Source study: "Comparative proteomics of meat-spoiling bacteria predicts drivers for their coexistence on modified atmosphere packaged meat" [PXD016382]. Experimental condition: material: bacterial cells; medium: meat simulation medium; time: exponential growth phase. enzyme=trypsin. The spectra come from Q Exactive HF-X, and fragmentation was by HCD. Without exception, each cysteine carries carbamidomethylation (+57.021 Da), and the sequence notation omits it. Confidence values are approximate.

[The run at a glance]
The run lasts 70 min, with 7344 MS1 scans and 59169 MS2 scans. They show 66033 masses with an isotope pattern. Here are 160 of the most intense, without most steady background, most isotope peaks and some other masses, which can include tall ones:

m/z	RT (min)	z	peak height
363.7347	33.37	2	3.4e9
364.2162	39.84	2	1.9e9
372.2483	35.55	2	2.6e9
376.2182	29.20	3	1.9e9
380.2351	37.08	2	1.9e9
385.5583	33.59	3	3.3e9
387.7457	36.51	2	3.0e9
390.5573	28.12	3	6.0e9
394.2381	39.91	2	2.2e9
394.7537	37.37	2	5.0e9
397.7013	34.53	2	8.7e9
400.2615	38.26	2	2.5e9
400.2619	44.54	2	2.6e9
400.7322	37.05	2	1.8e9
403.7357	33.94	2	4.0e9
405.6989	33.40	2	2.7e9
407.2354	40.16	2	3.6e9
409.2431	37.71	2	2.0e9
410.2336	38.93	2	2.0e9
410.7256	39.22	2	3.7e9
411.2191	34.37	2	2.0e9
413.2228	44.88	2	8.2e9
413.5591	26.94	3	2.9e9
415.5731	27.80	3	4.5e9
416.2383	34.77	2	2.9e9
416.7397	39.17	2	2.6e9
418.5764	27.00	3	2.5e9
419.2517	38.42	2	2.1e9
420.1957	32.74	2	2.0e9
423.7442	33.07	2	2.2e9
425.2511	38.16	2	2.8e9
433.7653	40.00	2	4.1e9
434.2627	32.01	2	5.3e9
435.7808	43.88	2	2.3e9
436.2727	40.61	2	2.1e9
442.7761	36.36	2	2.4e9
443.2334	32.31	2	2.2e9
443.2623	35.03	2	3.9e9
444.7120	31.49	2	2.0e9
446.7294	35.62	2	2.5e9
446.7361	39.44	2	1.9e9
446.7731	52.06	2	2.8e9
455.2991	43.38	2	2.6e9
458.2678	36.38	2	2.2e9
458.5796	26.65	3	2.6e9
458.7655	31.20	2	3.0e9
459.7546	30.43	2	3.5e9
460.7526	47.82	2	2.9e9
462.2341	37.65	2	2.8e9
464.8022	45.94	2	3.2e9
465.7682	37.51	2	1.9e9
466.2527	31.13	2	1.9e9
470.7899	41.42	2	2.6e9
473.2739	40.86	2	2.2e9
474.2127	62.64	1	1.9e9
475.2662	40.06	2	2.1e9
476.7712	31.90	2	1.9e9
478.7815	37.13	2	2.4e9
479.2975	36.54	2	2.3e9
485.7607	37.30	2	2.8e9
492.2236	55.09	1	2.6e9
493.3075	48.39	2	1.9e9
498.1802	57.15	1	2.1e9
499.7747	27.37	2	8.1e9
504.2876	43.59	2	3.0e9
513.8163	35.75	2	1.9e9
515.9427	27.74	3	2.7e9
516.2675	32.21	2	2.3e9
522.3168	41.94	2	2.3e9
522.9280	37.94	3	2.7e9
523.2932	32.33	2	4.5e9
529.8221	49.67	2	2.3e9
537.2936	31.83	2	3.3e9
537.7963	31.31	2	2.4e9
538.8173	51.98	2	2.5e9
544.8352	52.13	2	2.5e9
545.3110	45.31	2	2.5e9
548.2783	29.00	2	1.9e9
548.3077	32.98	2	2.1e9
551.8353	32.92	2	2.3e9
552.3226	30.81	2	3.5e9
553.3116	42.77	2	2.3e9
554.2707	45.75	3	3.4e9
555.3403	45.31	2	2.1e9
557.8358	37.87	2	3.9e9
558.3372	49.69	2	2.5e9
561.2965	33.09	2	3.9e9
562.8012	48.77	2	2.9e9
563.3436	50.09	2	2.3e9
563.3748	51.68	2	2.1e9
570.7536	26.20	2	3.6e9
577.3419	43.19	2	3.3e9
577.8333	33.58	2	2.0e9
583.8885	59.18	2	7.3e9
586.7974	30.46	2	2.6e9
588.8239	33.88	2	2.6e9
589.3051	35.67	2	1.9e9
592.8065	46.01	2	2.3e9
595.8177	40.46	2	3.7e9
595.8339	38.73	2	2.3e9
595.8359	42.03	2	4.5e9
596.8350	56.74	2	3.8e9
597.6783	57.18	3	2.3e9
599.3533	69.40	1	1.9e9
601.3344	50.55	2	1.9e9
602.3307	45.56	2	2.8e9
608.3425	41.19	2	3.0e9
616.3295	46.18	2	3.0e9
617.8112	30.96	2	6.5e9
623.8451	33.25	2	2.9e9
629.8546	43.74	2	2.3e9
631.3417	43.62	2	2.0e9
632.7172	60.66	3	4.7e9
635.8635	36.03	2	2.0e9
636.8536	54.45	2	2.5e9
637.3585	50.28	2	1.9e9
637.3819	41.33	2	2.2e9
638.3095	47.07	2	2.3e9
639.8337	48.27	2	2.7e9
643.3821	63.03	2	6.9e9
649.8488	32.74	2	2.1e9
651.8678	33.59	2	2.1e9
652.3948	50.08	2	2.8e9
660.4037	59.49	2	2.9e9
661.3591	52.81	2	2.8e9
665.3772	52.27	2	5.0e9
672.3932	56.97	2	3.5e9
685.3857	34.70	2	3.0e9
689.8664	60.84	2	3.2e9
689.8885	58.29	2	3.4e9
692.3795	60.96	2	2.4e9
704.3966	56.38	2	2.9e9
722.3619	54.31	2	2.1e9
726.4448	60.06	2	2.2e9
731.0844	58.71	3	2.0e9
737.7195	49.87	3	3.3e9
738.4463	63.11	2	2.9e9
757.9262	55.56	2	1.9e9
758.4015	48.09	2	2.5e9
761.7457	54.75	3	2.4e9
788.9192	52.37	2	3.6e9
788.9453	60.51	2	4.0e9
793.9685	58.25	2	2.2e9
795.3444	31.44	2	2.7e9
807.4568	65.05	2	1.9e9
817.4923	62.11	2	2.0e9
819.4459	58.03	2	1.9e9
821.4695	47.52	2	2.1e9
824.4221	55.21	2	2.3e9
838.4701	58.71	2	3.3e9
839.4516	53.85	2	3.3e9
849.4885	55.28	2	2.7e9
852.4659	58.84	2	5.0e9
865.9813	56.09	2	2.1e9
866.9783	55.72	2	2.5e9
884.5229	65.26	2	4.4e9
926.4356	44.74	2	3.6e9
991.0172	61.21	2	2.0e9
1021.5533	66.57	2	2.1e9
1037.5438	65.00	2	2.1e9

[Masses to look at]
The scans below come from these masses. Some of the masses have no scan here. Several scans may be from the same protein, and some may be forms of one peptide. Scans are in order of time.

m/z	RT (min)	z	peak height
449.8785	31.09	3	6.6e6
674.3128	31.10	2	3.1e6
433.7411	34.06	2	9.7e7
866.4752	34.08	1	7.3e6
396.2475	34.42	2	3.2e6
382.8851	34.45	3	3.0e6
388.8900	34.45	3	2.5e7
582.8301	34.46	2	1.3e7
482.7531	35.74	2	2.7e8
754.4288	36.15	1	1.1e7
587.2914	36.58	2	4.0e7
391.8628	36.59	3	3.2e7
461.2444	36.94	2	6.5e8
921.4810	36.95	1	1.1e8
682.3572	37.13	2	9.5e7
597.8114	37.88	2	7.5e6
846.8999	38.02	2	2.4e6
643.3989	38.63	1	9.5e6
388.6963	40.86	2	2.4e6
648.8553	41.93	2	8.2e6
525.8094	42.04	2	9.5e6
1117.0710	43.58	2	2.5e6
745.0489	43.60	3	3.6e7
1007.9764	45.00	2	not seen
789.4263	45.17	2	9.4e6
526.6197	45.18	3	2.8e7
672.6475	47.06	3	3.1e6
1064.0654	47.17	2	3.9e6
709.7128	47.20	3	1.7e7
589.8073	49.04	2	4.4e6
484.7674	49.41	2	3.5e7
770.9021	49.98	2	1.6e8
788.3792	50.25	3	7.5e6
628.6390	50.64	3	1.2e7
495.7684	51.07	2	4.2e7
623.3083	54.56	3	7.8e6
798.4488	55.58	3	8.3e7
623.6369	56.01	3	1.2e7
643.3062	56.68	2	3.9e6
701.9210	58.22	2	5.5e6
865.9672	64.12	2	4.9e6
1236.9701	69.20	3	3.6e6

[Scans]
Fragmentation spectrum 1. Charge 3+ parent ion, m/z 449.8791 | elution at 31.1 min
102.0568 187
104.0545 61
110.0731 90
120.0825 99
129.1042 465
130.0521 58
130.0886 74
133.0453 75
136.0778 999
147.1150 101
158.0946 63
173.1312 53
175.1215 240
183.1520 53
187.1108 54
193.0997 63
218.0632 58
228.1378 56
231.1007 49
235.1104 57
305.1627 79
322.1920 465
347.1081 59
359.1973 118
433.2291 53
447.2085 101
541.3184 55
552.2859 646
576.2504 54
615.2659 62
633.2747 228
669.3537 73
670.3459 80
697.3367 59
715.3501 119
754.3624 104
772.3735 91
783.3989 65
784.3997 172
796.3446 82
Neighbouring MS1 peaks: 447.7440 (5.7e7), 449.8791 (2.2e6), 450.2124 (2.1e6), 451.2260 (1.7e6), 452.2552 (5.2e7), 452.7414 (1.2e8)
Annotation:
y1 +R	175.1215
y2 +F	322.1920
y4 +TE	552.2859
y5 +Y	715.3501
y6 +G	772.3735
b4	447.2085
b5 +E	576.2504
b6 +G	633.2747
b7 +Y	796.3446
y1-17	158.0946
y2-17	305.1627
y3-18	433.2291
y5-18	697.3367
y6-18	754.3624
b6-18	615.2659
GC internal	218.0632
TE internal	231.1007
GCE internal	347.1081
immonium E	102.0568
immonium F	120.0825
immonium C(cam)	133.0453
immonium Y	136.0778
Leading candidate: KTGCEGYTEFR
Conf.: almost certain
Competing matches: -

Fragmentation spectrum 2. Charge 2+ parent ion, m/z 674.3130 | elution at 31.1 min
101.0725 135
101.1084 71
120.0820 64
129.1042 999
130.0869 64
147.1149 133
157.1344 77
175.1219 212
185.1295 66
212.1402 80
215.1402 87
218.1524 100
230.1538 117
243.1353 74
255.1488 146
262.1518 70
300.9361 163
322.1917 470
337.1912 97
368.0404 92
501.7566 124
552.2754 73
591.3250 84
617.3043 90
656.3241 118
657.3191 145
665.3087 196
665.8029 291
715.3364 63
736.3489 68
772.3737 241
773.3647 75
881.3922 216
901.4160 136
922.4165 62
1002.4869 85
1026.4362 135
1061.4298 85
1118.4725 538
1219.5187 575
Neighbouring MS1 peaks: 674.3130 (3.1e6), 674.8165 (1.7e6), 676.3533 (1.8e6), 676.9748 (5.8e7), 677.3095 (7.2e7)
The same neutral mass as scan 1, in a different charge state and at about the same time. Shared peaks include that scan's y1, y2, y4 and y6.
Annotation:
y1 +R	175.1219
y2 +F	322.1917
y4 +TE	552.2754
y6 +GY	772.3737
y7 +E	901.4160
y9 +GC	1118.4725
y10 +T	1219.5187
b2 +KT	230.1538
b9	1026.4362
b2-18	212.1402
a1	101.1084
prec-18^2	665.3087
prec-17^2	665.8029
immonium F	120.0820
Leading candidate: KTGCEGYTEFR
Conf.: almost certain
Competing matches: -

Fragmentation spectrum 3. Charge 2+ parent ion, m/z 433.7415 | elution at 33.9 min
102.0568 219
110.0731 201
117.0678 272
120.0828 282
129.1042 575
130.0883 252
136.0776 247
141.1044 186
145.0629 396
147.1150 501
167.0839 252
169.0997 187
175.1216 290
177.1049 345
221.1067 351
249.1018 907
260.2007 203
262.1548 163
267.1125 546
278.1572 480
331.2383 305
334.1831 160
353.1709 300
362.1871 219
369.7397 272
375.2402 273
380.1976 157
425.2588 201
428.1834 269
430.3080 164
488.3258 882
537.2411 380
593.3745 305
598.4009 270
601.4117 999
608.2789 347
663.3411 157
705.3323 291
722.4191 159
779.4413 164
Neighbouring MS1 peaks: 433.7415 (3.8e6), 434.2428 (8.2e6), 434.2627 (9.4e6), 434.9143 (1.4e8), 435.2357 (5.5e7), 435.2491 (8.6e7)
Annotation:
y1 +K	147.1150
y2 +L	260.2007
y3 +A	331.2383
y4 +V	430.3080
y5 +Y	593.3745
y6 +E	722.4191
y7 +G	779.4413
b2 +SG	145.0629
y1-18	129.1042
y1-17	130.0883
a2	117.0678
YVA internal	334.1831
immonium E	102.0568
immonium Y	136.0776
Leading candidate: SGEYVALK
Conf.: almost certain
Competing matches: -
Probably mixed in: EHILLSR, 2+, precursor 434.26. Ions: y1 175.1216, y2 262.1548, b2 267.1125, y3 375.2402, b3 380.1976, y4 488.3258, y5 601.4117

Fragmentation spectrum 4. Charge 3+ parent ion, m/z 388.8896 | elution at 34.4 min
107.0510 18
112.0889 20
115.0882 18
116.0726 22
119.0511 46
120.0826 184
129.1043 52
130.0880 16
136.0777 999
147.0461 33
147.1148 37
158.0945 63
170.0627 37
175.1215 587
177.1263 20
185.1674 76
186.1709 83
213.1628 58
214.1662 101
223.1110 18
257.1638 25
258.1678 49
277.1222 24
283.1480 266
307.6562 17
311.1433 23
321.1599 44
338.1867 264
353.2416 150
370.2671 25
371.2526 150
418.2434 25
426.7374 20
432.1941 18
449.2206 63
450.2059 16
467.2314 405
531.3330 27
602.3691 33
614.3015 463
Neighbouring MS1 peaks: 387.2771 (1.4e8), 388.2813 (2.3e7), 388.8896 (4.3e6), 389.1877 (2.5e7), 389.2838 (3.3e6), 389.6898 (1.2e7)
Annotation:
y1 +K	147.1148
y3 +DR	418.2434
y4 +L	531.3330
y5 +A	602.3691
y7^2 +SY	426.7374
y1-18	129.1043
y1-17	130.0880
y4-18^2	257.1638
immonium R-17	112.0889
immonium Y	136.0777
Leading candidate: QALSYALDRK
Conf.: almost certain
Competing matches: -

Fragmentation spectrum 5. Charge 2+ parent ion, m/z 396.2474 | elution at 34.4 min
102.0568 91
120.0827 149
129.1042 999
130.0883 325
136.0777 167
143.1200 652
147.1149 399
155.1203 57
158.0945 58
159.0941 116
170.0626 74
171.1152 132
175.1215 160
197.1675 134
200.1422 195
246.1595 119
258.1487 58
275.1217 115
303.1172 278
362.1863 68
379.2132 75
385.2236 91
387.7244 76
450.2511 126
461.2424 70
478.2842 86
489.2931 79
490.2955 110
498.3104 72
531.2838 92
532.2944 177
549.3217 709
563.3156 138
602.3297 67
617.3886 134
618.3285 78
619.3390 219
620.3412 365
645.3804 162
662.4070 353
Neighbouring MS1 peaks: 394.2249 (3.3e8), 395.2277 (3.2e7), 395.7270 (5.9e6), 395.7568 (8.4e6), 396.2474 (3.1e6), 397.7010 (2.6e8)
Annotation:
y1 +K	147.1149
b4	385.2236
b5 +F	532.2944
b6 +I	645.3804
y1-17	130.0883
a2	158.0945
prec-17^2	387.7244
immonium F	120.0827
Leading candidate: NAKAFIK
Conf.: less likely
Competing matches: -

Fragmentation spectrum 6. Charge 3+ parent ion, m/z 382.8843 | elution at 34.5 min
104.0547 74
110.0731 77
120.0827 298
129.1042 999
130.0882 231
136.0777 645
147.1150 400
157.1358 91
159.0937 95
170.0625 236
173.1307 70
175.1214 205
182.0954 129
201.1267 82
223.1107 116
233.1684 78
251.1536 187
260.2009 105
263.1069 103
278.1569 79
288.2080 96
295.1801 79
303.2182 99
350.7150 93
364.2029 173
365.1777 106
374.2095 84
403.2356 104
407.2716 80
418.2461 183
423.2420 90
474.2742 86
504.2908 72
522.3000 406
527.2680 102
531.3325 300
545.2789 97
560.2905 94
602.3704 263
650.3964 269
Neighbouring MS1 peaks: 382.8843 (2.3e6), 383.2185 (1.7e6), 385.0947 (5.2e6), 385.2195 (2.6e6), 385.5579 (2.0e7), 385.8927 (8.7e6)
Relative to scan 4, this peptide measures about 18.02 Da lighter. The peaks in common include that scan's y1, y3, y4 and y5.
Annotation:
y1 +K	147.1150
y2 +R	303.2182
y3 +D	418.2461
y4 +L	531.3325
y5 +A	602.3704
y8^2 +LS(-h2o)Y	474.2742
b5	545.2789
y1-18	129.1042
y1-17	130.0882
b2-18	182.0954
b3-18	295.1801
b4-18	364.2029
b5-18	527.2680
immonium Y	136.0777
Leading candidate: QALS(-h2o)YALDRK
Conf.: more likely than not
Competing matches: -

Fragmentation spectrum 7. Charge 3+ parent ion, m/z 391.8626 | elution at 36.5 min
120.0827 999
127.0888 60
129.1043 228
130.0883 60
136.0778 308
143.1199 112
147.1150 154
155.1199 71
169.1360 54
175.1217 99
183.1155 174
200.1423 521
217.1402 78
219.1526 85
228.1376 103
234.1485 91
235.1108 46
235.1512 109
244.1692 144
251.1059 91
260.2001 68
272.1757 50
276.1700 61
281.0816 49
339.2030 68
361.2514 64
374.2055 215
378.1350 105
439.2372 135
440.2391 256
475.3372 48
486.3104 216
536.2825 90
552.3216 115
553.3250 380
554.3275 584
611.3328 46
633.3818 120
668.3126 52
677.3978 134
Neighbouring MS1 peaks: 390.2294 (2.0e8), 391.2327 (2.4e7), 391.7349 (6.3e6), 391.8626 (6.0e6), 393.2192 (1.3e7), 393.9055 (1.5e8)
Annotation:
y1 +K	147.1150
y2 +P	244.1692
y5 +GGK	486.3104
y6 +F	633.3818
b3 +FDD	378.1350
y1-18	129.1043
y1-17	130.0883
a2	235.1108
immonium F	120.0827
immonium Y	136.0778
Leading candidate: FDDYFGGKPK
Conf.: almost certain
Competing matches: -

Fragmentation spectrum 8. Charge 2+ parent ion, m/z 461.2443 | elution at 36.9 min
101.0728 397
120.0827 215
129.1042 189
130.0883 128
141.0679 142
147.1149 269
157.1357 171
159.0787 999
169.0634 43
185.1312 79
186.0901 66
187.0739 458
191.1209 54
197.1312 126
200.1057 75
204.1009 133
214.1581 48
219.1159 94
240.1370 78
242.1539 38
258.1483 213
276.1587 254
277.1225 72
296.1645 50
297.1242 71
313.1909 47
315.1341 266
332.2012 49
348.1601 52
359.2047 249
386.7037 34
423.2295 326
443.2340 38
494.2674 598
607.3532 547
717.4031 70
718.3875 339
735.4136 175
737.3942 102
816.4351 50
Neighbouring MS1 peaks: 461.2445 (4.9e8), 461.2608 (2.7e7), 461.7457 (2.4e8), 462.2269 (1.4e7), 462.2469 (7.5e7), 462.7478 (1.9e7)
Annotation:
y1 +K	147.1149
y2 +E	276.1587
y3 +F	423.2295
y4 +A	494.2674
y5 +I	607.3532
y6 +Q	735.4136
b2 +DA	187.0739
b3 +Q	315.1341
y1-18	129.1042
y1-17	130.0883
y2-18	258.1483
y6-18	717.4031
y6-17	718.3875
y6-18^2	359.2047
b2-18	169.0634
b3-18	297.1242
a2	159.0787
IA-28 internal	157.1357
IA internal	185.1312
AF-28 internal	191.1209
AQ internal	200.1057
QI-28 internal	214.1581
AF internal	219.1159
QI internal	242.1539
FE internal	277.1225
AQI internal	313.1909
IAF internal	332.2012
AFE internal	348.1601
immonium Q	101.0728
immonium F	120.0827
Leading candidate: DAQIAFEK
Conf.: almost certain
Competing matches: -

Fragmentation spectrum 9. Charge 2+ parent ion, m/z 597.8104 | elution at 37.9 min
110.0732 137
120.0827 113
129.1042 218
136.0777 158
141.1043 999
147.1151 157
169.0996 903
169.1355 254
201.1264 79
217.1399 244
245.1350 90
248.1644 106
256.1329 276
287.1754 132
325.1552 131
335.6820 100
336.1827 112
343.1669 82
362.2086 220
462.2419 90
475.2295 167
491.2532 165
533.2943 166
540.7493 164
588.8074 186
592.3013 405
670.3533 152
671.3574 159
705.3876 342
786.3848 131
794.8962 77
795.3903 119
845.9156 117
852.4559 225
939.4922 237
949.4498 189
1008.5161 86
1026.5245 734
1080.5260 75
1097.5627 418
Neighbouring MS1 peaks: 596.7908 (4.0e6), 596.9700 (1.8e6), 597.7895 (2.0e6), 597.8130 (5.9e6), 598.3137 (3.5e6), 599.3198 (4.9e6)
Annotation:
y1 +K	147.1151
y2 +T	248.1644
y3 +N	362.2086
y4 +E	491.2532
y5 +T	592.3013
y6 +L	705.3876
y7 +F	852.4559
y8 +S	939.4922
y9 +S	1026.5245
y10 +A	1097.5627
b2 +PA	169.0996
b3 +S	256.1329
b4 +S	343.1669
y1-18	129.1042
y9-18	1008.5161
b4-18	325.1552
a2	141.1043
prec-18^2	588.8074
immonium F	120.0827
Leading candidate: PASSFLTENTK
Conf.: almost certain
Competing matches: -

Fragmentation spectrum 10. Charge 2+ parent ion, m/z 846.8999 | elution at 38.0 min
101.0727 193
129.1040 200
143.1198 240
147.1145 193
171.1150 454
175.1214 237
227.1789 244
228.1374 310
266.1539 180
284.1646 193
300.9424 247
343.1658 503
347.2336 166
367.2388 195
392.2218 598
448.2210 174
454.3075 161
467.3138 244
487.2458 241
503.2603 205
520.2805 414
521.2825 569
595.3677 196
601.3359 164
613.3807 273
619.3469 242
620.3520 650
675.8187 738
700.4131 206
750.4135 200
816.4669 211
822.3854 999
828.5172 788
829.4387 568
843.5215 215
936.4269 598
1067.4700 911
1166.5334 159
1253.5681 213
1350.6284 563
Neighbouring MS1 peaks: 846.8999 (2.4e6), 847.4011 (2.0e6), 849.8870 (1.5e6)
Annotation:
y1 +R	175.1214
y4 +ASD	448.2210
y7 +PNY	822.3854
y8 +N	936.4269
y9 +M	1067.4700
y10 +V	1166.5334
y11 +S	1253.5681
y12 +P	1350.6284
y12^2	675.8187
b2 +VA	171.1150
b3 +G	228.1374
b4 +D	343.1658
a2	143.1198
PSV-18 internal	266.1539
PSV internal	284.1646
Leading candidate: VAGDPSVMNPNYASDR
Conf.: almost certain
Competing matches: -

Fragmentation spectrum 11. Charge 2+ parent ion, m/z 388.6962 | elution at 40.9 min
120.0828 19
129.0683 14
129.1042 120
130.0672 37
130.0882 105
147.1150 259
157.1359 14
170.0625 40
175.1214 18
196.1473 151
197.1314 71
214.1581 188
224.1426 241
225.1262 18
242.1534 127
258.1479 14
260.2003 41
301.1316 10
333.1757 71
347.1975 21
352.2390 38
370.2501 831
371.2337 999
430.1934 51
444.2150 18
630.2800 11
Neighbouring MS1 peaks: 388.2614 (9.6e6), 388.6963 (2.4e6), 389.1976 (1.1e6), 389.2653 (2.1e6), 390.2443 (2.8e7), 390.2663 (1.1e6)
Annotation: none
Leading candidate: no peptide assigned

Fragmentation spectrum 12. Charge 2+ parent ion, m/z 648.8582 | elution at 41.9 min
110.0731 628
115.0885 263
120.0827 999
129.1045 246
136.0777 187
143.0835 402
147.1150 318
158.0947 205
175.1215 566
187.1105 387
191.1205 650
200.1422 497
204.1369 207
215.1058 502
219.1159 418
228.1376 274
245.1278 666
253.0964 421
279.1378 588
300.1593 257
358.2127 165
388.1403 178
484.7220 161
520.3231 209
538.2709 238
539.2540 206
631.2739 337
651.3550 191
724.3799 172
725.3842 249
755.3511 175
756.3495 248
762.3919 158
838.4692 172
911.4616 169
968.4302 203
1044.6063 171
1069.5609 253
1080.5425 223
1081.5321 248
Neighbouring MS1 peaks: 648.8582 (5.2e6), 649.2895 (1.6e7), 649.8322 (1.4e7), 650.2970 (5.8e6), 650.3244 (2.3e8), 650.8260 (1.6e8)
Annotation:
y1 +K	147.1150
y9	1044.6063
b2 +HD	253.0964
immonium H	110.0731
Leading candidate: HDIETLQELAK
Conf.: about even
Competing matches: -

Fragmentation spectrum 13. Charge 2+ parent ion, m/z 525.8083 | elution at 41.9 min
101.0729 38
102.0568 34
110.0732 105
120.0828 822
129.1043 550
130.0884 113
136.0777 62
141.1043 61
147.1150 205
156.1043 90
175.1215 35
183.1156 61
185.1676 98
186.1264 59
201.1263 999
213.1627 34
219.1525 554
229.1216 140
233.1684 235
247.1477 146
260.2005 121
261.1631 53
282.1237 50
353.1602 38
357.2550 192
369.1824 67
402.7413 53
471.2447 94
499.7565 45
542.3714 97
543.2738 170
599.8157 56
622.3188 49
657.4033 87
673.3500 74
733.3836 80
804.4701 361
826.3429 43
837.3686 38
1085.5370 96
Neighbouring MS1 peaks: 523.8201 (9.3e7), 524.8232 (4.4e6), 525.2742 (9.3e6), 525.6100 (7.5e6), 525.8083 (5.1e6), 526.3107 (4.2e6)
Annotation:
y1 +K	147.1150
y2 +L	260.2005
y3 +P	357.2550
y5 +GK	542.3714
y6 +D	657.4033
y7 +F	804.4701
y7^2	402.7413
b2 +FV	247.1477
y1-18	129.1043
y1-17	130.0884
a2	219.1525
GK internal	186.1264
immonium F	120.0828
Leading candidate: FVFDGKPLK
Conf.: almost certain
Competing matches: -

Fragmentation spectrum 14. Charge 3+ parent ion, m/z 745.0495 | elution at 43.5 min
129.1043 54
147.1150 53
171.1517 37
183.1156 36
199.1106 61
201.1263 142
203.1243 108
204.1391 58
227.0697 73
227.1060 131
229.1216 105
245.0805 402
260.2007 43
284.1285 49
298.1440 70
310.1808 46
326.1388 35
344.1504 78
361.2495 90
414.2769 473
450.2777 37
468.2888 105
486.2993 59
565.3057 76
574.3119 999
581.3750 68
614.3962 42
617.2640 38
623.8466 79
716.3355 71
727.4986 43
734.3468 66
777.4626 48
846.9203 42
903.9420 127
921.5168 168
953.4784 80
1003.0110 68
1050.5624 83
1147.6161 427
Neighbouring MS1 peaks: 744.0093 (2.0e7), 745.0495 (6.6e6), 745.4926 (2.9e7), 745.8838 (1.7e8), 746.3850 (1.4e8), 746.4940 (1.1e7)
Annotation:
y1 +K	147.1150
y2 +I	260.2007
y3 +T	361.2495
y15^2	846.9203
y16^2 +N	903.9420
y17^2 +V	953.4784
y18^2 +V	1003.0110
b2 +EV	229.1216
y1-18	129.1043
b3-18	310.1808
a2	201.1263
Leading candidate: EVVVNSEEAHDTTLANYTIK
Conf.: highly likely
Competing matches: -
Probably mixed in: EDVPEGSYTVPLGK, 2+, precursor 745.88. Ions: y2 204.1391, b2 245.0805, b3 344.1504, y4 414.2769, y6 614.3962, y7 777.4626, y9 921.5168, y10 1050.5624, y11 1147.6161

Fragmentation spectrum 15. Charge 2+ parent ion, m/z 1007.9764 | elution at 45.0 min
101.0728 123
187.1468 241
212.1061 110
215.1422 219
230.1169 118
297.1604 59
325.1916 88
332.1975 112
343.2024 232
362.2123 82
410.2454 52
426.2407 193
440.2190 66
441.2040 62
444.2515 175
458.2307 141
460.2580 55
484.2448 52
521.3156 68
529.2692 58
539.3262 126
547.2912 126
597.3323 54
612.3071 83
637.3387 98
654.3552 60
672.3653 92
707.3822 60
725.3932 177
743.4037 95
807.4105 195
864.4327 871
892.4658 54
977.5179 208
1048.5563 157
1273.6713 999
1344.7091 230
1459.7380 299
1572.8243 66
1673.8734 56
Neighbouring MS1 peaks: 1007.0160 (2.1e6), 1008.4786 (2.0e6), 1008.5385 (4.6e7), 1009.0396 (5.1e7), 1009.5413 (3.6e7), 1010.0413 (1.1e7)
Annotation:
b2 +TL	215.1422
b3 +F	362.2123
a2	187.1468
Leading candidate: TLFLSDSPYNYSNNHDK
Conf.: about even
Competing matches: -

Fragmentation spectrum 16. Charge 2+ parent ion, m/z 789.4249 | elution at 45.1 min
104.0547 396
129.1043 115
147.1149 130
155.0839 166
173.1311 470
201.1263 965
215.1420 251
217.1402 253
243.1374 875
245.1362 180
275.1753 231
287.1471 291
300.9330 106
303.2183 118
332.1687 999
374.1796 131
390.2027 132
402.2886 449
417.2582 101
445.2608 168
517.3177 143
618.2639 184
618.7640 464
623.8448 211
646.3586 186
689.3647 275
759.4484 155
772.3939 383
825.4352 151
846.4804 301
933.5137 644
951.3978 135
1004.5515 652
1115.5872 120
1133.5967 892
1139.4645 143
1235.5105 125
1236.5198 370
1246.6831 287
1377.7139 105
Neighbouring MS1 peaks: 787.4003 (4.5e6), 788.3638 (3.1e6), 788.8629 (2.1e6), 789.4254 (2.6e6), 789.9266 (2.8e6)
Annotation:
y1 +K	147.1149
y2 +R	303.2183
y3 +V	402.2886
y4 +D	517.3177
y5 +E	646.3586
y6 +I	759.4484
y7 +S	846.4804
y8 +S	933.5137
y9 +A	1004.5515
y10 +E	1133.5967
y11 +I	1246.6831
y11^2	623.8448
y12 +M	1377.7139
y12^2	689.3647
b2 +SL	201.1263
b3 +M	332.1687
y1-18	129.1043
y10-18	1115.5872
a2	173.1311
IE-28 internal	215.1420
LM-28 internal	217.1402
IE internal	243.1374
LM internal	245.1362
MIE internal	374.1796
immonium M	104.0547
Leading candidate: SLMIEASSIEDVRK
Conf.: almost certain
Competing matches: -

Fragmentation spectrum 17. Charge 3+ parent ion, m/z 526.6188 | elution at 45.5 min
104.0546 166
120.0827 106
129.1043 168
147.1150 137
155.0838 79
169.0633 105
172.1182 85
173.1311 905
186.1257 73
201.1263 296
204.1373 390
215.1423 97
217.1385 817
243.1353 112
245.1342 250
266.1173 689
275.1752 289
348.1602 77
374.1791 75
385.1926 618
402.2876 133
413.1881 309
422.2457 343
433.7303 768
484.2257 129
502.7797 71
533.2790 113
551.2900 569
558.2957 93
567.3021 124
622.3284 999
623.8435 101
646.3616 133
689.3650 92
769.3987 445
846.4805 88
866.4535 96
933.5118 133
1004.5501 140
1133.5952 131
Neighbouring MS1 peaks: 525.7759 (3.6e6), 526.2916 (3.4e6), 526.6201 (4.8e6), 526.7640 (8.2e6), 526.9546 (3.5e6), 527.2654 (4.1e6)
The same neutral mass as scan 16, at another charge and at about the same time. Recurring here: that scan's y3, y5, y7, y8, y9, y10, y11^2 and y12^2.
Annotation:
y1 +K	147.1150
y3 +VR	402.2876
y5 +ED	646.3616
y7 +SI	846.4805
y8 +S	933.5118
y9 +A	1004.5501
y9^2	502.7797
y10 +E	1133.5952
y10^2	567.3021
y11^2 +I	623.8435
y12^2 +M	689.3650
b2 +SL	201.1263
y1-18	129.1043
y10-18^2	558.2957
a2	173.1311
MIE internal	374.1791
immonium M	104.0546
Leading candidate: SLMIEASSIEDVRK
Conf.: almost certain
Competing matches: -
Probably mixed in: EGPFAEFAGK, 2+, precursor 526.76. Ions: y2 204.1373, y3 275.1752, y4 422.2457, y5 551.2900, y6 622.3284, y7 769.3987, y8 866.4535

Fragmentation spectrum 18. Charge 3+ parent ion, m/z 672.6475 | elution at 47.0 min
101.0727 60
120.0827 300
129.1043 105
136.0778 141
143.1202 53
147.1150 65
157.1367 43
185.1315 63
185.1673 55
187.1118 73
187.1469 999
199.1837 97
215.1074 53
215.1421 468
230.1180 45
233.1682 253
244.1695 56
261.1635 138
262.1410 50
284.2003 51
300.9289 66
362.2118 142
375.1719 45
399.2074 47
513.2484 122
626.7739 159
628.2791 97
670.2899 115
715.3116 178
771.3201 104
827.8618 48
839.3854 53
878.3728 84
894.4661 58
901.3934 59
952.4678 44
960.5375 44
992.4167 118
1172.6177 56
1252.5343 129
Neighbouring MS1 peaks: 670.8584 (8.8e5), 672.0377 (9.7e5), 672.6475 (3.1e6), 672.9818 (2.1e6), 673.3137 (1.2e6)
Annotation:
y1 +K	147.1150
y2 +D	262.1410
y3 +H	399.2074
y4 +N	513.2484
y5 +N(deam)	628.2791
y6 +S	715.3116
y7 +Y	878.3728
y8 +N	992.4167
y10 +PY	1252.5343
y10^2	626.7739
y11^2 +S	670.2899
y13^2 +SD	771.3201
y14^2 +L	827.8618
y15^2 +F	901.3934
b2 +TL	215.1421
b3 +F	362.2118
y1-18	129.1043
a2	187.1469
LF-28 internal	233.1682
LF internal	261.1635
PYN internal	375.1719
immonium F	120.0827
immonium Y	136.0778
Leading candidate: TLFLSDSPYNYSN(deam)NHDK
Conf.: highly likely
Competing matches: TLFLSDSPYNYSNN(deam)HDK (less likely)
Positional isomers that this scan does not fully resolve.

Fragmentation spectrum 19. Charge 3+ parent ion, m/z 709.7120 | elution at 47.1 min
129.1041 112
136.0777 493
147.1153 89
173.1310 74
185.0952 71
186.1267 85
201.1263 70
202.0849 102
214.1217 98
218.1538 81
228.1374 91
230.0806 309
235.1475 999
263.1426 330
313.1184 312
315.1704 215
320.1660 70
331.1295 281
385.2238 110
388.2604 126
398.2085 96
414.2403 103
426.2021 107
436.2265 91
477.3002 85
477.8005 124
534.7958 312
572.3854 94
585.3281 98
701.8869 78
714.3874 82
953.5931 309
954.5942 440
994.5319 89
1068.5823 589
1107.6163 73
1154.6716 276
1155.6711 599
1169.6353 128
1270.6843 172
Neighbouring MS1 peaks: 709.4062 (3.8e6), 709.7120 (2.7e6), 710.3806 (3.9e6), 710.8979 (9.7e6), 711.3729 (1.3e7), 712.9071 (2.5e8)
Annotation:
y1 +K	147.1153
y3 +HT	385.2238
y6 +ETV	714.3874
y7^2 +I	414.2403
y10 +PSG	1068.5823
y10^2	534.7958
y11 +T	1169.6353
y12 +T	1270.6843
b2 +DN	230.0806
b3 +T	331.1295
y1-18	129.1041
b3-18	313.1184
b4-18	426.2021
a2	202.0849
SIN internal	315.1704
Leading candidate: DNTISINVTTPSGIETVHTK
Conf.: almost certain
Competing matches: -
Probably mixed in: YVGGSPANVAIGLAK, 2+, precursor 708.91. Ions: y2 218.1538, b2 263.1426, b3 320.1660, y4 388.2604, y6 572.3854, y10 953.5931, y13 1154.6716

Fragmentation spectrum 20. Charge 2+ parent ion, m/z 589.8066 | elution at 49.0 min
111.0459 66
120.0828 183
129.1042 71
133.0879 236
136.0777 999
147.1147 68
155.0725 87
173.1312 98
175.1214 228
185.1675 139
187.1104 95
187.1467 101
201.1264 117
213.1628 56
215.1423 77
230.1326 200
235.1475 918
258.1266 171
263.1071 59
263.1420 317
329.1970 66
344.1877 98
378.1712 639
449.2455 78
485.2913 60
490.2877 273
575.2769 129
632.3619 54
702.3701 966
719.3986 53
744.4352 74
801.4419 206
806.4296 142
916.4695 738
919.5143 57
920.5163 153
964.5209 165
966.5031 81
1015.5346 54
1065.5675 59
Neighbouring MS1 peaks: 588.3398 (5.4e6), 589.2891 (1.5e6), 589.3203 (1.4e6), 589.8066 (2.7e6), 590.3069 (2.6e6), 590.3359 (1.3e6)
Annotation:
y1 +R	175.1214
y4 +MAL	490.2877
y6 +PD	702.3701
y7 +V	801.4419
y8 +D	916.4695
y9 +V	1015.5346
b2 +YV	263.1420
b3 +D	378.1712
a2	235.1475
immonium Y	136.0777
Leading candidate: YVDVPDMALR
Conf.: almost certain
Competing matches: -

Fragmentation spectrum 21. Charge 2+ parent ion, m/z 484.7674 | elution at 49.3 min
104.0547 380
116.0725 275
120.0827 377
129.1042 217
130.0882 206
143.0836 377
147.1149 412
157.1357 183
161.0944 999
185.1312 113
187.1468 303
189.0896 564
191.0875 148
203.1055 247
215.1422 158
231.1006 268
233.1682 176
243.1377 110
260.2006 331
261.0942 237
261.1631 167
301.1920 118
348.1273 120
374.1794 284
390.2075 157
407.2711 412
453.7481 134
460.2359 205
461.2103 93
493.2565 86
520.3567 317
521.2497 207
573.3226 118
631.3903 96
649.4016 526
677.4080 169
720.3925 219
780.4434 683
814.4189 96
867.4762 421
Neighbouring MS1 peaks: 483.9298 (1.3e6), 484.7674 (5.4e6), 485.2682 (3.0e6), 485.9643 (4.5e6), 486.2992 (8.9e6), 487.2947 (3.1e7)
Annotation:
y1 +K	147.1149
y2 +I	260.2006
y3 +F	407.2711
y4 +I	520.3567
y5 +E	649.4016
y6 +M	780.4434
y7 +S	867.4762
b2 +TS	189.0896
y1-18	129.1042
y1-17	130.0882
y5-18	631.3903
a2	161.0944
EI-28 internal	215.1422
IF-28 internal	233.1682
EI internal	243.1377
ME internal	261.0942
IF internal	261.1631
SME internal	348.1273
MEI internal	374.1794
EIF internal	390.2075
SMEI internal	461.2103
MEIF internal	521.2497
immonium M	104.0547
immonium F	120.0827
Leading candidate: TSMEIFIK
Conf.: almost certain
Competing matches: -

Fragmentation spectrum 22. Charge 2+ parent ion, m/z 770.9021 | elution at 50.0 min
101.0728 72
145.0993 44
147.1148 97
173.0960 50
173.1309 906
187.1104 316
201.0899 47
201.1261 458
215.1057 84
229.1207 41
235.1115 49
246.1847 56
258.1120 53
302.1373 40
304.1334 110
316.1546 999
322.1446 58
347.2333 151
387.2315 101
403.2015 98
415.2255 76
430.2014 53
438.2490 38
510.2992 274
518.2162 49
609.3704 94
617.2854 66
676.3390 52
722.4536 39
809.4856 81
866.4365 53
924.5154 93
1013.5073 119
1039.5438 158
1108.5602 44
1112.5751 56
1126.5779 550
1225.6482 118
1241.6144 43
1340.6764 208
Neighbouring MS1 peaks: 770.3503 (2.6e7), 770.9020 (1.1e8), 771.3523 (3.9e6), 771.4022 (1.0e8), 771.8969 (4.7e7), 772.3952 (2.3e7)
Annotation:
y1 +K	147.1148
y2 +V	246.1847
y3 +T	347.2333
y4 +Y	510.2992
y5 +V	609.3704
y6 +L	722.4536
y7 +S	809.4856
y8 +D	924.5154
y9 +D	1039.5438
y10 +S	1126.5779
y11 +V	1225.6482
y12 +D	1340.6764
b2 +SL	201.1261
b3 +D	316.1546
b4 +V	415.2255
b6 +SD	617.2854
y10-18	1108.5602
a2	173.1309
a4	387.2315
VS internal	187.1104
DV internal	215.1057
LD internal	229.1207
DVS internal	302.1373
Leading candidate: SLDVSDDSLVYTVK
Conf.: almost certain
Competing matches: -
Probably mixed in: TAQEVFDEAIQYK, 2+, precursor 771.39. Ions: b2 173.0960, b4 430.2014, b6 676.3390, y7 866.4365, y8 1013.5073, y9 1112.5751, y10 1241.6144

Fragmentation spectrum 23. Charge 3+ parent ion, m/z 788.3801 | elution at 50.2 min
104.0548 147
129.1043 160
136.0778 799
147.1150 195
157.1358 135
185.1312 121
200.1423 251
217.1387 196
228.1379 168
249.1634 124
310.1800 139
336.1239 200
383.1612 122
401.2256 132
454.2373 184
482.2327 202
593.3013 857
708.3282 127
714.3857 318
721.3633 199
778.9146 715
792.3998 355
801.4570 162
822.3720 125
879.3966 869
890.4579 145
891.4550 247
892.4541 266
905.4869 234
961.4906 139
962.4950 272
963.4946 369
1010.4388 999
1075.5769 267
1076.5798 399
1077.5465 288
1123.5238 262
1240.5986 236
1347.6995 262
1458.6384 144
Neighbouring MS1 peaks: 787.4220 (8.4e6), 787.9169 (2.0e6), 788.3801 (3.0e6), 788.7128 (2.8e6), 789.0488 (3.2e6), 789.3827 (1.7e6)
Annotation:
y1 +K	147.1150
y2 +Y	310.1800
y5 +PDA	593.3013
y6 +D	708.3282
y7 +N	822.3720
y8 +G	879.3966
y9 +M	1010.4388
y10 +I	1123.5238
y13 +N(deam)GY	1458.6384
b6	721.3633
b7 +A	792.3998
b8 +I	905.4869
b10 +N(deam)G	1077.5465
b11 +Y	1240.5986
y1-18	129.1043
IA-28 internal	157.1358
IA internal	185.1312
N(deam)GY internal	336.1239
immonium M	104.0548
immonium Y	136.0778
Leading candidate: NKDYSIAIN(deam)GYIMGNDPDAYK
Conf.: highly likely
Competing matches: -

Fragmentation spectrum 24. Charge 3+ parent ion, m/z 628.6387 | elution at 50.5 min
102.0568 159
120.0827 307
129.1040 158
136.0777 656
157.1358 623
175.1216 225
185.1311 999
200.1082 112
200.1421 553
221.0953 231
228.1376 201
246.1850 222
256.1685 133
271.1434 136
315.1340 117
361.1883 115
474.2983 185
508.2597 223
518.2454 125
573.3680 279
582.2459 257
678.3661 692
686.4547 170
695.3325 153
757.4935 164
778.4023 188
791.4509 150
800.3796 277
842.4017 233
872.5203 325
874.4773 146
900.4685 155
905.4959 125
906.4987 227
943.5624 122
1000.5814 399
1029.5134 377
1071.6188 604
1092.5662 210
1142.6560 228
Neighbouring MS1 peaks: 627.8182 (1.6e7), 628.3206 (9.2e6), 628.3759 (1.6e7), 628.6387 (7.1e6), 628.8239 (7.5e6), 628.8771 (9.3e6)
Annotation:
y1 +R	175.1216
y4 +EM(ox)M	582.2459
y5 +I	695.3325
y6 +F	842.4017
b7	800.3796
y4-64	518.2454
y6-64	778.4023
immonium E	102.0568
immonium F	120.0827
immonium Y	136.0777
Leading candidate: LTNHGYNIEFIEM(ox)MR
Conf.: about even
Competing matches: LTNHGYNIEFIEMM(ox)R (less likely)
Positional isomers that this scan does not fully resolve.
Probably mixed in: YGENLGLFGER, 2+, precursor 627.82. Ions: b2 221.0953, y3 361.1883, y4 508.2597, y6 678.3661, y7 791.4509, y8 905.4959

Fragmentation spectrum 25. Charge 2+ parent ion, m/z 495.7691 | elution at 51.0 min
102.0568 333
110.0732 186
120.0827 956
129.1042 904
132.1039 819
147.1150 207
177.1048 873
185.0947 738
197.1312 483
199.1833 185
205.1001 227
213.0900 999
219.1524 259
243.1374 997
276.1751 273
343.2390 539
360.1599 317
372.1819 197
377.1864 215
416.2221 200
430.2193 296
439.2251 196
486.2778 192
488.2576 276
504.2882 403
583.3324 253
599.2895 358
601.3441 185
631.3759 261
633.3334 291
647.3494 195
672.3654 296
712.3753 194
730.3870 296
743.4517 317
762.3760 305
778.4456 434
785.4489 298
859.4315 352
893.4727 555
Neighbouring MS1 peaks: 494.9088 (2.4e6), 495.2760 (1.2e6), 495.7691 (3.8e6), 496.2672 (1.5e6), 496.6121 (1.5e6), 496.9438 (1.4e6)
Annotation:
y1 +I	132.1039
y5	631.3759
y6 +F	778.4456
y7 +D	893.4727
b2 +PD	213.0900
b3 +F	360.1599
b4 +K	488.2576
b5 +L	601.3441
b6 +E	730.3870
b7 +E	859.4315
b7^2	430.2193
y2-18	243.1374
y3-18	372.1819
b5-18	583.3324
b6-18	712.3753
a2	185.0947
FK internal	276.1751
DFKL internal	504.2882
immonium E	102.0568
immonium F	120.0827
Leading candidate: PDFKLEEI
Conf.: almost certain
Competing matches: -

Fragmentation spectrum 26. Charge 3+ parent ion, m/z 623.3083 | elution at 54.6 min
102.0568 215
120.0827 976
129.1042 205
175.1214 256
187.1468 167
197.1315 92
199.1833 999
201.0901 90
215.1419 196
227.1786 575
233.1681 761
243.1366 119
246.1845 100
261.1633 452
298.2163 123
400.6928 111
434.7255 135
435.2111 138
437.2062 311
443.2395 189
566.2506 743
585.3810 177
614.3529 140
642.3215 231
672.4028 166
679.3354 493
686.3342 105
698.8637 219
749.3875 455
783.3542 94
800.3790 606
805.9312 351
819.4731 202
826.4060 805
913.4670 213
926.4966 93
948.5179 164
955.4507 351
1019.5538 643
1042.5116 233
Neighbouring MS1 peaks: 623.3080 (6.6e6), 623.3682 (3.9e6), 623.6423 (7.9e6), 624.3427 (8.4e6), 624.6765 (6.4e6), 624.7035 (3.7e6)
Annotation:
y1 +R	175.1214
y3 +MM	437.2062
y4 +E	566.2506
y5 +I	679.3354
y6 +F	826.4060
y7 +E	955.4507
b2 +LT	215.1419
b6	686.3342
b7 +N	800.3790
b7^2	400.6928
b8 +I	913.4670
b9 +E	1042.5116
b2-18	197.1315
b7-17	783.3542
a2	187.1468
FI-28 internal	233.1681
IE internal	243.1366
FI internal	261.1633
immonium E	102.0568
immonium F	120.0827
Leading candidate: LTNHGYNIEFIEMMR
Conf.: almost certain
Competing matches: -

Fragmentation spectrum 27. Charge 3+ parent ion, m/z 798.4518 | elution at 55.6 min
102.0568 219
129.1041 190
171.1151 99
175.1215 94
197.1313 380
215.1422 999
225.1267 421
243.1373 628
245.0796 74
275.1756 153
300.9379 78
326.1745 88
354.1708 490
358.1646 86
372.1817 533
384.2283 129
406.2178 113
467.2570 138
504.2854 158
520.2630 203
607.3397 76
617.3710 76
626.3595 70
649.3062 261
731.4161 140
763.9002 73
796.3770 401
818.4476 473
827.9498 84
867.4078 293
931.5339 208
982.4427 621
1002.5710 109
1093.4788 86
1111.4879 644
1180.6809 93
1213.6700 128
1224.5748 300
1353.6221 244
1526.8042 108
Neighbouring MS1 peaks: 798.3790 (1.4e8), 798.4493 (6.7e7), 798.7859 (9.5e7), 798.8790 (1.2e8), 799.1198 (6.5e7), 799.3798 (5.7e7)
Annotation:
y1 +R	175.1215
y4 +TLD	504.2854
y5 +I	617.3710
y6 +N	731.4161
y7 +S	818.4476
y8 +L	931.5339
y9 +A	1002.5710
y11 +PN	1213.6700
y11^2	607.3397
y14 +PTD	1526.8042
y14^2	763.9002
y15^2 +K	827.9498
b2 +IG	171.1151
b4 +VN	384.2283
b6 +LE	626.3595
b11	1180.6809
immonium E	102.0568
Leading candidate: IGVNLELKPTDPNALSNITLDR
Conf.: almost certain
Competing matches: -

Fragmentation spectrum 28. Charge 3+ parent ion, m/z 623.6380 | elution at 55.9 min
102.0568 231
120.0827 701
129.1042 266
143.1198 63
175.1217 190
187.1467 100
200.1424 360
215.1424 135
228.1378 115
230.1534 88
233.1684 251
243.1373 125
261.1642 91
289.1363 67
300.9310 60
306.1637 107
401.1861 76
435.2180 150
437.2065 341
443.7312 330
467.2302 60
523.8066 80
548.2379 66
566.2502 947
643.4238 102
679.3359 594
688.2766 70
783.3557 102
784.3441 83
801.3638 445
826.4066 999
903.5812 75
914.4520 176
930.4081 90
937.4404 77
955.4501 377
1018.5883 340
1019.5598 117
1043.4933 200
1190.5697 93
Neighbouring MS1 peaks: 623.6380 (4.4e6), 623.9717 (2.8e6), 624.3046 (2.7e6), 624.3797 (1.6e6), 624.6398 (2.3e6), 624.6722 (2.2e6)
Compared with scan 26, the neutral mass is about 0.99 Da heavier. Recurring here: that scan's b2, y1, y3, y4, y5, y6 and y7. Moved by the same mass, divided by the ion's charge: that scan's b7 to 801.3638, b7^2 to 401.1861, b8 to 914.4520, b9 to 1043.4933.
Annotation:
y1 +R	175.1217
y2 +M	306.1637
y3 +M	437.2065
y4 +E	566.2502
y5 +I	679.3359
y6 +F	826.4066
y7 +E	955.4501
b2 +LT	215.1424
b4 +N(deam)H	467.2302
b7 +GYN	801.3638
b7^2	401.1861
b8 +I	914.4520
b9 +E	1043.4933
b10 +F	1190.5697
y2-17	289.1363
y4-18	548.2379
y7-18	937.4404
b7-18	783.3557
b7-17	784.3441
a2	187.1467
NI-28 internal	200.1424
NI internal	228.1378
FI-28 internal	233.1684
IE internal	243.1373
FI internal	261.1642
immonium E	102.0568
immonium F	120.0827
Leading candidate: LTN(deam)HGYNIEFIEMMR
Conf.: highly likely
Competing matches: LTNHGYN(deam)IEFIEMMR (less likely)
Positional isomers that this scan does not fully resolve.

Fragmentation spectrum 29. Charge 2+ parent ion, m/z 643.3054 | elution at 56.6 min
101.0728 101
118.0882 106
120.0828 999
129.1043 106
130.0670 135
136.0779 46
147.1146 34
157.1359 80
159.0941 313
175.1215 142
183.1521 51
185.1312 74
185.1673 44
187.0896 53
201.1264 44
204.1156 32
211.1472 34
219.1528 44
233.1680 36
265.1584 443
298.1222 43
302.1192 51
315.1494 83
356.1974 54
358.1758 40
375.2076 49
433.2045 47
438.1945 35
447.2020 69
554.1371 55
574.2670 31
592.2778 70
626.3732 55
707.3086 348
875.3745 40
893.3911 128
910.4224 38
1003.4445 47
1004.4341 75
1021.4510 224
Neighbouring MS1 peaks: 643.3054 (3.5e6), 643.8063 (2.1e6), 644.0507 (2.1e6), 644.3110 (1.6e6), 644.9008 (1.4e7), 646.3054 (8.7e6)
Annotation: none
Leading candidate: unidentified

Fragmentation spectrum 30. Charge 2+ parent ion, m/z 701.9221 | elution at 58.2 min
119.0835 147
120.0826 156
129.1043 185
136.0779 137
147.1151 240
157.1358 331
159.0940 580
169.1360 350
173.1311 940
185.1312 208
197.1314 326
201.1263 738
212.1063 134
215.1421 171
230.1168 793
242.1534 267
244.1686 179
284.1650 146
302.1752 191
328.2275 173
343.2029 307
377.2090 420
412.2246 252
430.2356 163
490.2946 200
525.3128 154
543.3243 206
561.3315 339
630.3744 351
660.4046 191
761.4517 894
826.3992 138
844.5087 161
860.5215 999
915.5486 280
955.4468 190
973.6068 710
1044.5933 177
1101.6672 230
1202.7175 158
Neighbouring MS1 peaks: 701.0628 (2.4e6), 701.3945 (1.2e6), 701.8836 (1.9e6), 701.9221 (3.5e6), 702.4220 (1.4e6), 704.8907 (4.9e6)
Annotation:
y1 +K	147.1151
y3 +TE	377.2090
y4 +I	490.2946
y5 +A	561.3315
y6 +V	660.4046
y7 +T	761.4517
y8 +V	860.5215
y9 +L	973.6068
y10 +Q	1101.6672
y11 +T	1202.7175
b2 +SL	201.1263
b3 +T	302.1752
b4 +Q	430.2356
b5 +L	543.3243
y1-18	129.1043
b3-18	284.1650
b4-18	412.2246
b5-18	525.3128
a2	173.1311
AI-28 internal	157.1358
AI internal	185.1312
LT-18 internal	197.1314
TQ-18 internal	212.1063
LT internal	215.1421
TQ internal	230.1168
QL internal	242.1534
LTQ internal	343.2029
Leading candidate: SLTQLVTVAITEK
Conf.: almost certain
Competing matches: -
Probably mixed in: TAWEATLPCLLK, 2+, precursor 701.89. Ions: y5 630.3744, y7 844.5087, y8 915.5486, y9 1044.5933

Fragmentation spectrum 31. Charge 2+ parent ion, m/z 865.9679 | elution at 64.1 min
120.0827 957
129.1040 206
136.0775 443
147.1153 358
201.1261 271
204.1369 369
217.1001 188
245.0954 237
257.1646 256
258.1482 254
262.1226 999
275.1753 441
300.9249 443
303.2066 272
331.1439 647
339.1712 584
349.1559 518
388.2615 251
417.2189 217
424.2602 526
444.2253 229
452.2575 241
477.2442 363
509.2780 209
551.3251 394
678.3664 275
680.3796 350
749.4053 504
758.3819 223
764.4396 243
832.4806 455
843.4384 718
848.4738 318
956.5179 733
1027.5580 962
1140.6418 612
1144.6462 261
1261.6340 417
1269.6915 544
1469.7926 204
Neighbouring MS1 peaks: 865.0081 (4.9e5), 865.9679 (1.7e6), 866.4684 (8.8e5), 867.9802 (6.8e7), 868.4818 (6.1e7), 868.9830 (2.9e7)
Annotation:
y1 +K	147.1153
y2 +Q	275.1753
y3 +I	388.2615
y4 +Y	551.3251
y5 +E	680.3796
y6 +Y	843.4384
y7 +L	956.5179
y8 +A	1027.5580
y9 +L	1140.6418
y10 +E	1269.6915
y12 +SL	1469.7926
b2 +FN	262.1226
b3 +S	349.1559
y1-18	129.1040
y2-18	257.1646
y2-17	258.1482
b2-17	245.0954
b3-18	331.1439
b4-18	444.2253
b7-17	758.3819
SL internal	201.1261
ALYE internal	477.2442
immonium F	120.0827
immonium Y	136.0775
Leading candidate: FNSLELALYEYIQK
Conf.: almost certain
Competing matches: -

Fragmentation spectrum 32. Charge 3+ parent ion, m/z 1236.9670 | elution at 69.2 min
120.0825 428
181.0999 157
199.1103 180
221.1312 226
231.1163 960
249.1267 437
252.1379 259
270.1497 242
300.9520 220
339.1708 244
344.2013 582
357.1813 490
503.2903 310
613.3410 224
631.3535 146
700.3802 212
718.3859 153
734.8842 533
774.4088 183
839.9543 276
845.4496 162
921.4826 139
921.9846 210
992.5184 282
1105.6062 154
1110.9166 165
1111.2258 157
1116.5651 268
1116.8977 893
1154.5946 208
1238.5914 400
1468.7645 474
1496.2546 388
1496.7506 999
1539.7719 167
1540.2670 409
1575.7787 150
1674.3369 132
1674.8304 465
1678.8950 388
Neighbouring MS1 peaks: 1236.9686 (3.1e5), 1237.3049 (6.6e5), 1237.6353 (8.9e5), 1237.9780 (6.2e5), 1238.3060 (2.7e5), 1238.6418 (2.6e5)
Annotation:
y4	503.2903
y7 +GVD	774.4088
y8 +A	845.4496
y9 +F	992.5184
y10 +I	1105.6062
y13 +PEH	1468.7645
y13^2	734.8842
y15 +PI	1678.8950
y15^2	839.9543
y16^2 +Y	921.4826
y26^2	1496.2546
y27^2 +S	1539.7719
y30^2 +PTA	1674.3369
y30^3	1116.5651
b2 +FT	249.1267
b6	631.3535
b7 +S	718.3859
b27^2	1496.7506
b2-18	231.1163
b3-18	344.2013
b6-18	613.3410
b7-18	700.3802
a2	221.1312
PT-18 internal	181.0999
PT internal	199.1103
PTA-18 internal	252.1379
PTA internal	270.1497
NIE-18 internal	339.1708
NIE internal	357.1813
immonium F	120.0825
y16^2 isotope	921.9846
y30^3 isotope	1116.8977
y27^2 isotope	1540.2670
y30^2 isotope	1674.8304
Leading candidate: FTLPTASPAFEETLNTFYPIPEHIFAGVDNIEK
Conf.: highly likely
Competing matches: -

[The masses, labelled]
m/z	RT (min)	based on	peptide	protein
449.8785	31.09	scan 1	KTGCEGYTEFR	MurR/RpiR family transcriptional regulator (A0A1D2K6E9)
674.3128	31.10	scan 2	KTGCEGYTEFR	MurR/RpiR family transcriptional regulator (A0A1D2K6E9)
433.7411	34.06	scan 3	SGEYVALK	ABC transporter substrate-binding protein (A0A1D2KW31)
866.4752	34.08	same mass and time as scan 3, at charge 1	SGEYVALK	ABC transporter substrate-binding protein (A0A1D2KW31)
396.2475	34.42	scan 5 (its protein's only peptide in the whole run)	NAKAFIK (only a guess)	DNA-3-methyladenine glycosylase I (A0AAW8RGY9), if the peptide is right (rests on one peptide)
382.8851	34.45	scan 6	QALS(-h2o)YALDRK (uncertain)	ABC transporter substrate-binding protein (A0A1D2KW31), if the peptide is right
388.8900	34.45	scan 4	QALSYALDRK	ABC transporter substrate-binding protein (A0A1D2KW31)
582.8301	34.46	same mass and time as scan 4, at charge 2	QALSYALDRK	ABC transporter substrate-binding protein (A0A1D2KW31)
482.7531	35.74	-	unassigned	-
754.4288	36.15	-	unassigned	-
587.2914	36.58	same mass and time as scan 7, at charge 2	FDDYFGGKPK	ABC transporter substrate-binding protein (A0A1D2KW31)
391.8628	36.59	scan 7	FDDYFGGKPK	ABC transporter substrate-binding protein (A0A1D2KW31)
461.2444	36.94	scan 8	DAQIAFEK	rnpZA
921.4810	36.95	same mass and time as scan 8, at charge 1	DAQIAFEK	rnpZA
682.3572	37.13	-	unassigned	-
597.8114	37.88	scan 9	PASSFLTENTK	ABC transporter substrate-binding protein (A0A1D2KW31)
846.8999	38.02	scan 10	VAGDPSVMNPNYASDR	ABC transporter substrate-binding protein (A0A1D2KW31)
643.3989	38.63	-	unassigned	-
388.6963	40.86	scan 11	unassigned	-
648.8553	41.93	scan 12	HDIETLQELAK (uncertain)	Protein kinase domain-containing protein (A0A291KG47), if the peptide is right
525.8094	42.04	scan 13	FVFDGKPLK	ABC transporter substrate-binding protein (A0A1D2KW31)
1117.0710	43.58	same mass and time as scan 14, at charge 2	EVVVNSEEAHDTTLANYTIK	Lipoprotein (A0A2X0S6Q6)
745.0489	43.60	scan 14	EVVVNSEEAHDTTLANYTIK	Lipoprotein (A0A2X0S6Q6)
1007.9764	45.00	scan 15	TLFLSDSPYNYSNNHDK (uncertain)	ABC transporter substrate-binding protein (A0A1D2KW31), if the peptide is right
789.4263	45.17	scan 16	SLMIEASSIEDVRK	rnpZA
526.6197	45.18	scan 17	SLMIEASSIEDVRK	rnpZA
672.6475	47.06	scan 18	TLFLSDSPYNYSN(deam)NHDK (site uncertain)	ABC transporter substrate-binding protein (A0A1D2KW31)
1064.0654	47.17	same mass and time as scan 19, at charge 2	DNTISINVTTPSGIETVHTK	Lipoprotein (A0A2X0S6Q6)
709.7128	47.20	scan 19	DNTISINVTTPSGIETVHTK	Lipoprotein (A0A2X0S6Q6)
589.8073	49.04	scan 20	YVDVPDMALR	DNA repair exonuclease (A0A291BW37)
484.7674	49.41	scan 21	TSMEIFIK	ykhA
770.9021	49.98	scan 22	SLDVSDDSLVYTVK	ABC transporter substrate-binding protein (A0A1D2KW31)
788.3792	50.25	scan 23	NKDYSIAIN(deam)GYIMGNDPDAYK	ABC transporter substrate-binding protein (A0A1D2KW31)
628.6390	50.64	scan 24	LTNHGYNIEFIEM(ox)MR (site uncertain)	rnpZA
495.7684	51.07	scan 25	PDFKLEEI	rnpZA
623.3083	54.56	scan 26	LTNHGYNIEFIEMMR	rnpZA
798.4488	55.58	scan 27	IGVNLELKPTDPNALSNITLDR	ABC transporter substrate-binding protein (A0A1D2KW31)
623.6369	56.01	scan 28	LTN(deam)HGYNIEFIEMMR (site uncertain)	rnpZA
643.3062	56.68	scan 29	unassigned	-
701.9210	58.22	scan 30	SLTQLVTVAITEK	DNA repair exonuclease (A0A291BW37)
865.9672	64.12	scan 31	FNSLELALYEYIQK	MurR/RpiR family transcriptional regulator (A0A1D2K6E9)
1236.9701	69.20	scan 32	FTLPTASPAFEETLNTFYPIPEHIFAGVDNIEK	ABC transporter substrate-binding protein (A0A1D2KW31)

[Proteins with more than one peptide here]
- Scans 1, 2 and 31: 2 peptides of MurR/RpiR family transcriptional regulator (BTBSAS_20054, A0A1D2K6E9). These scans cover residues 10-23 and 53-63 of its 241 residues.
- Scans 3, 4, 7, 9, 10, 13, 18, 22, 23, 27 and 32: 11 peptides of ABC transporter substrate-binding protein (CNY62_11230, A0A1D2KW31). These scans cover residues 46-61, 87-100, 138-146, 157-189, 209-216, 218-227, 299-308, 323-333, 389-410 and 412-449 of its 524 residues. Scans 6 and 15 may belong here too.
- Scans 8, 16, 17, 24, 25, 26 and 28: 4 peptides of DNA-directed RNA polymerase subunit epsilon (rnpZA, A0A1D2KQ32). These scans cover residues 22-35, 37-59 and 62-69 of its 69 residues.
- Scans 14 and 19: 2 peptides of Lipoprotein (BTBSAS_130060, A0A2X0S6Q6). These scans cover residues 173-212 of its 215 residues.
- Scans 20 and 30: 2 peptides of DNA repair exonuclease (CNY62_03335, A0A291BW37). These scans cover residues 39-51 and 382-391 of its 413 residues.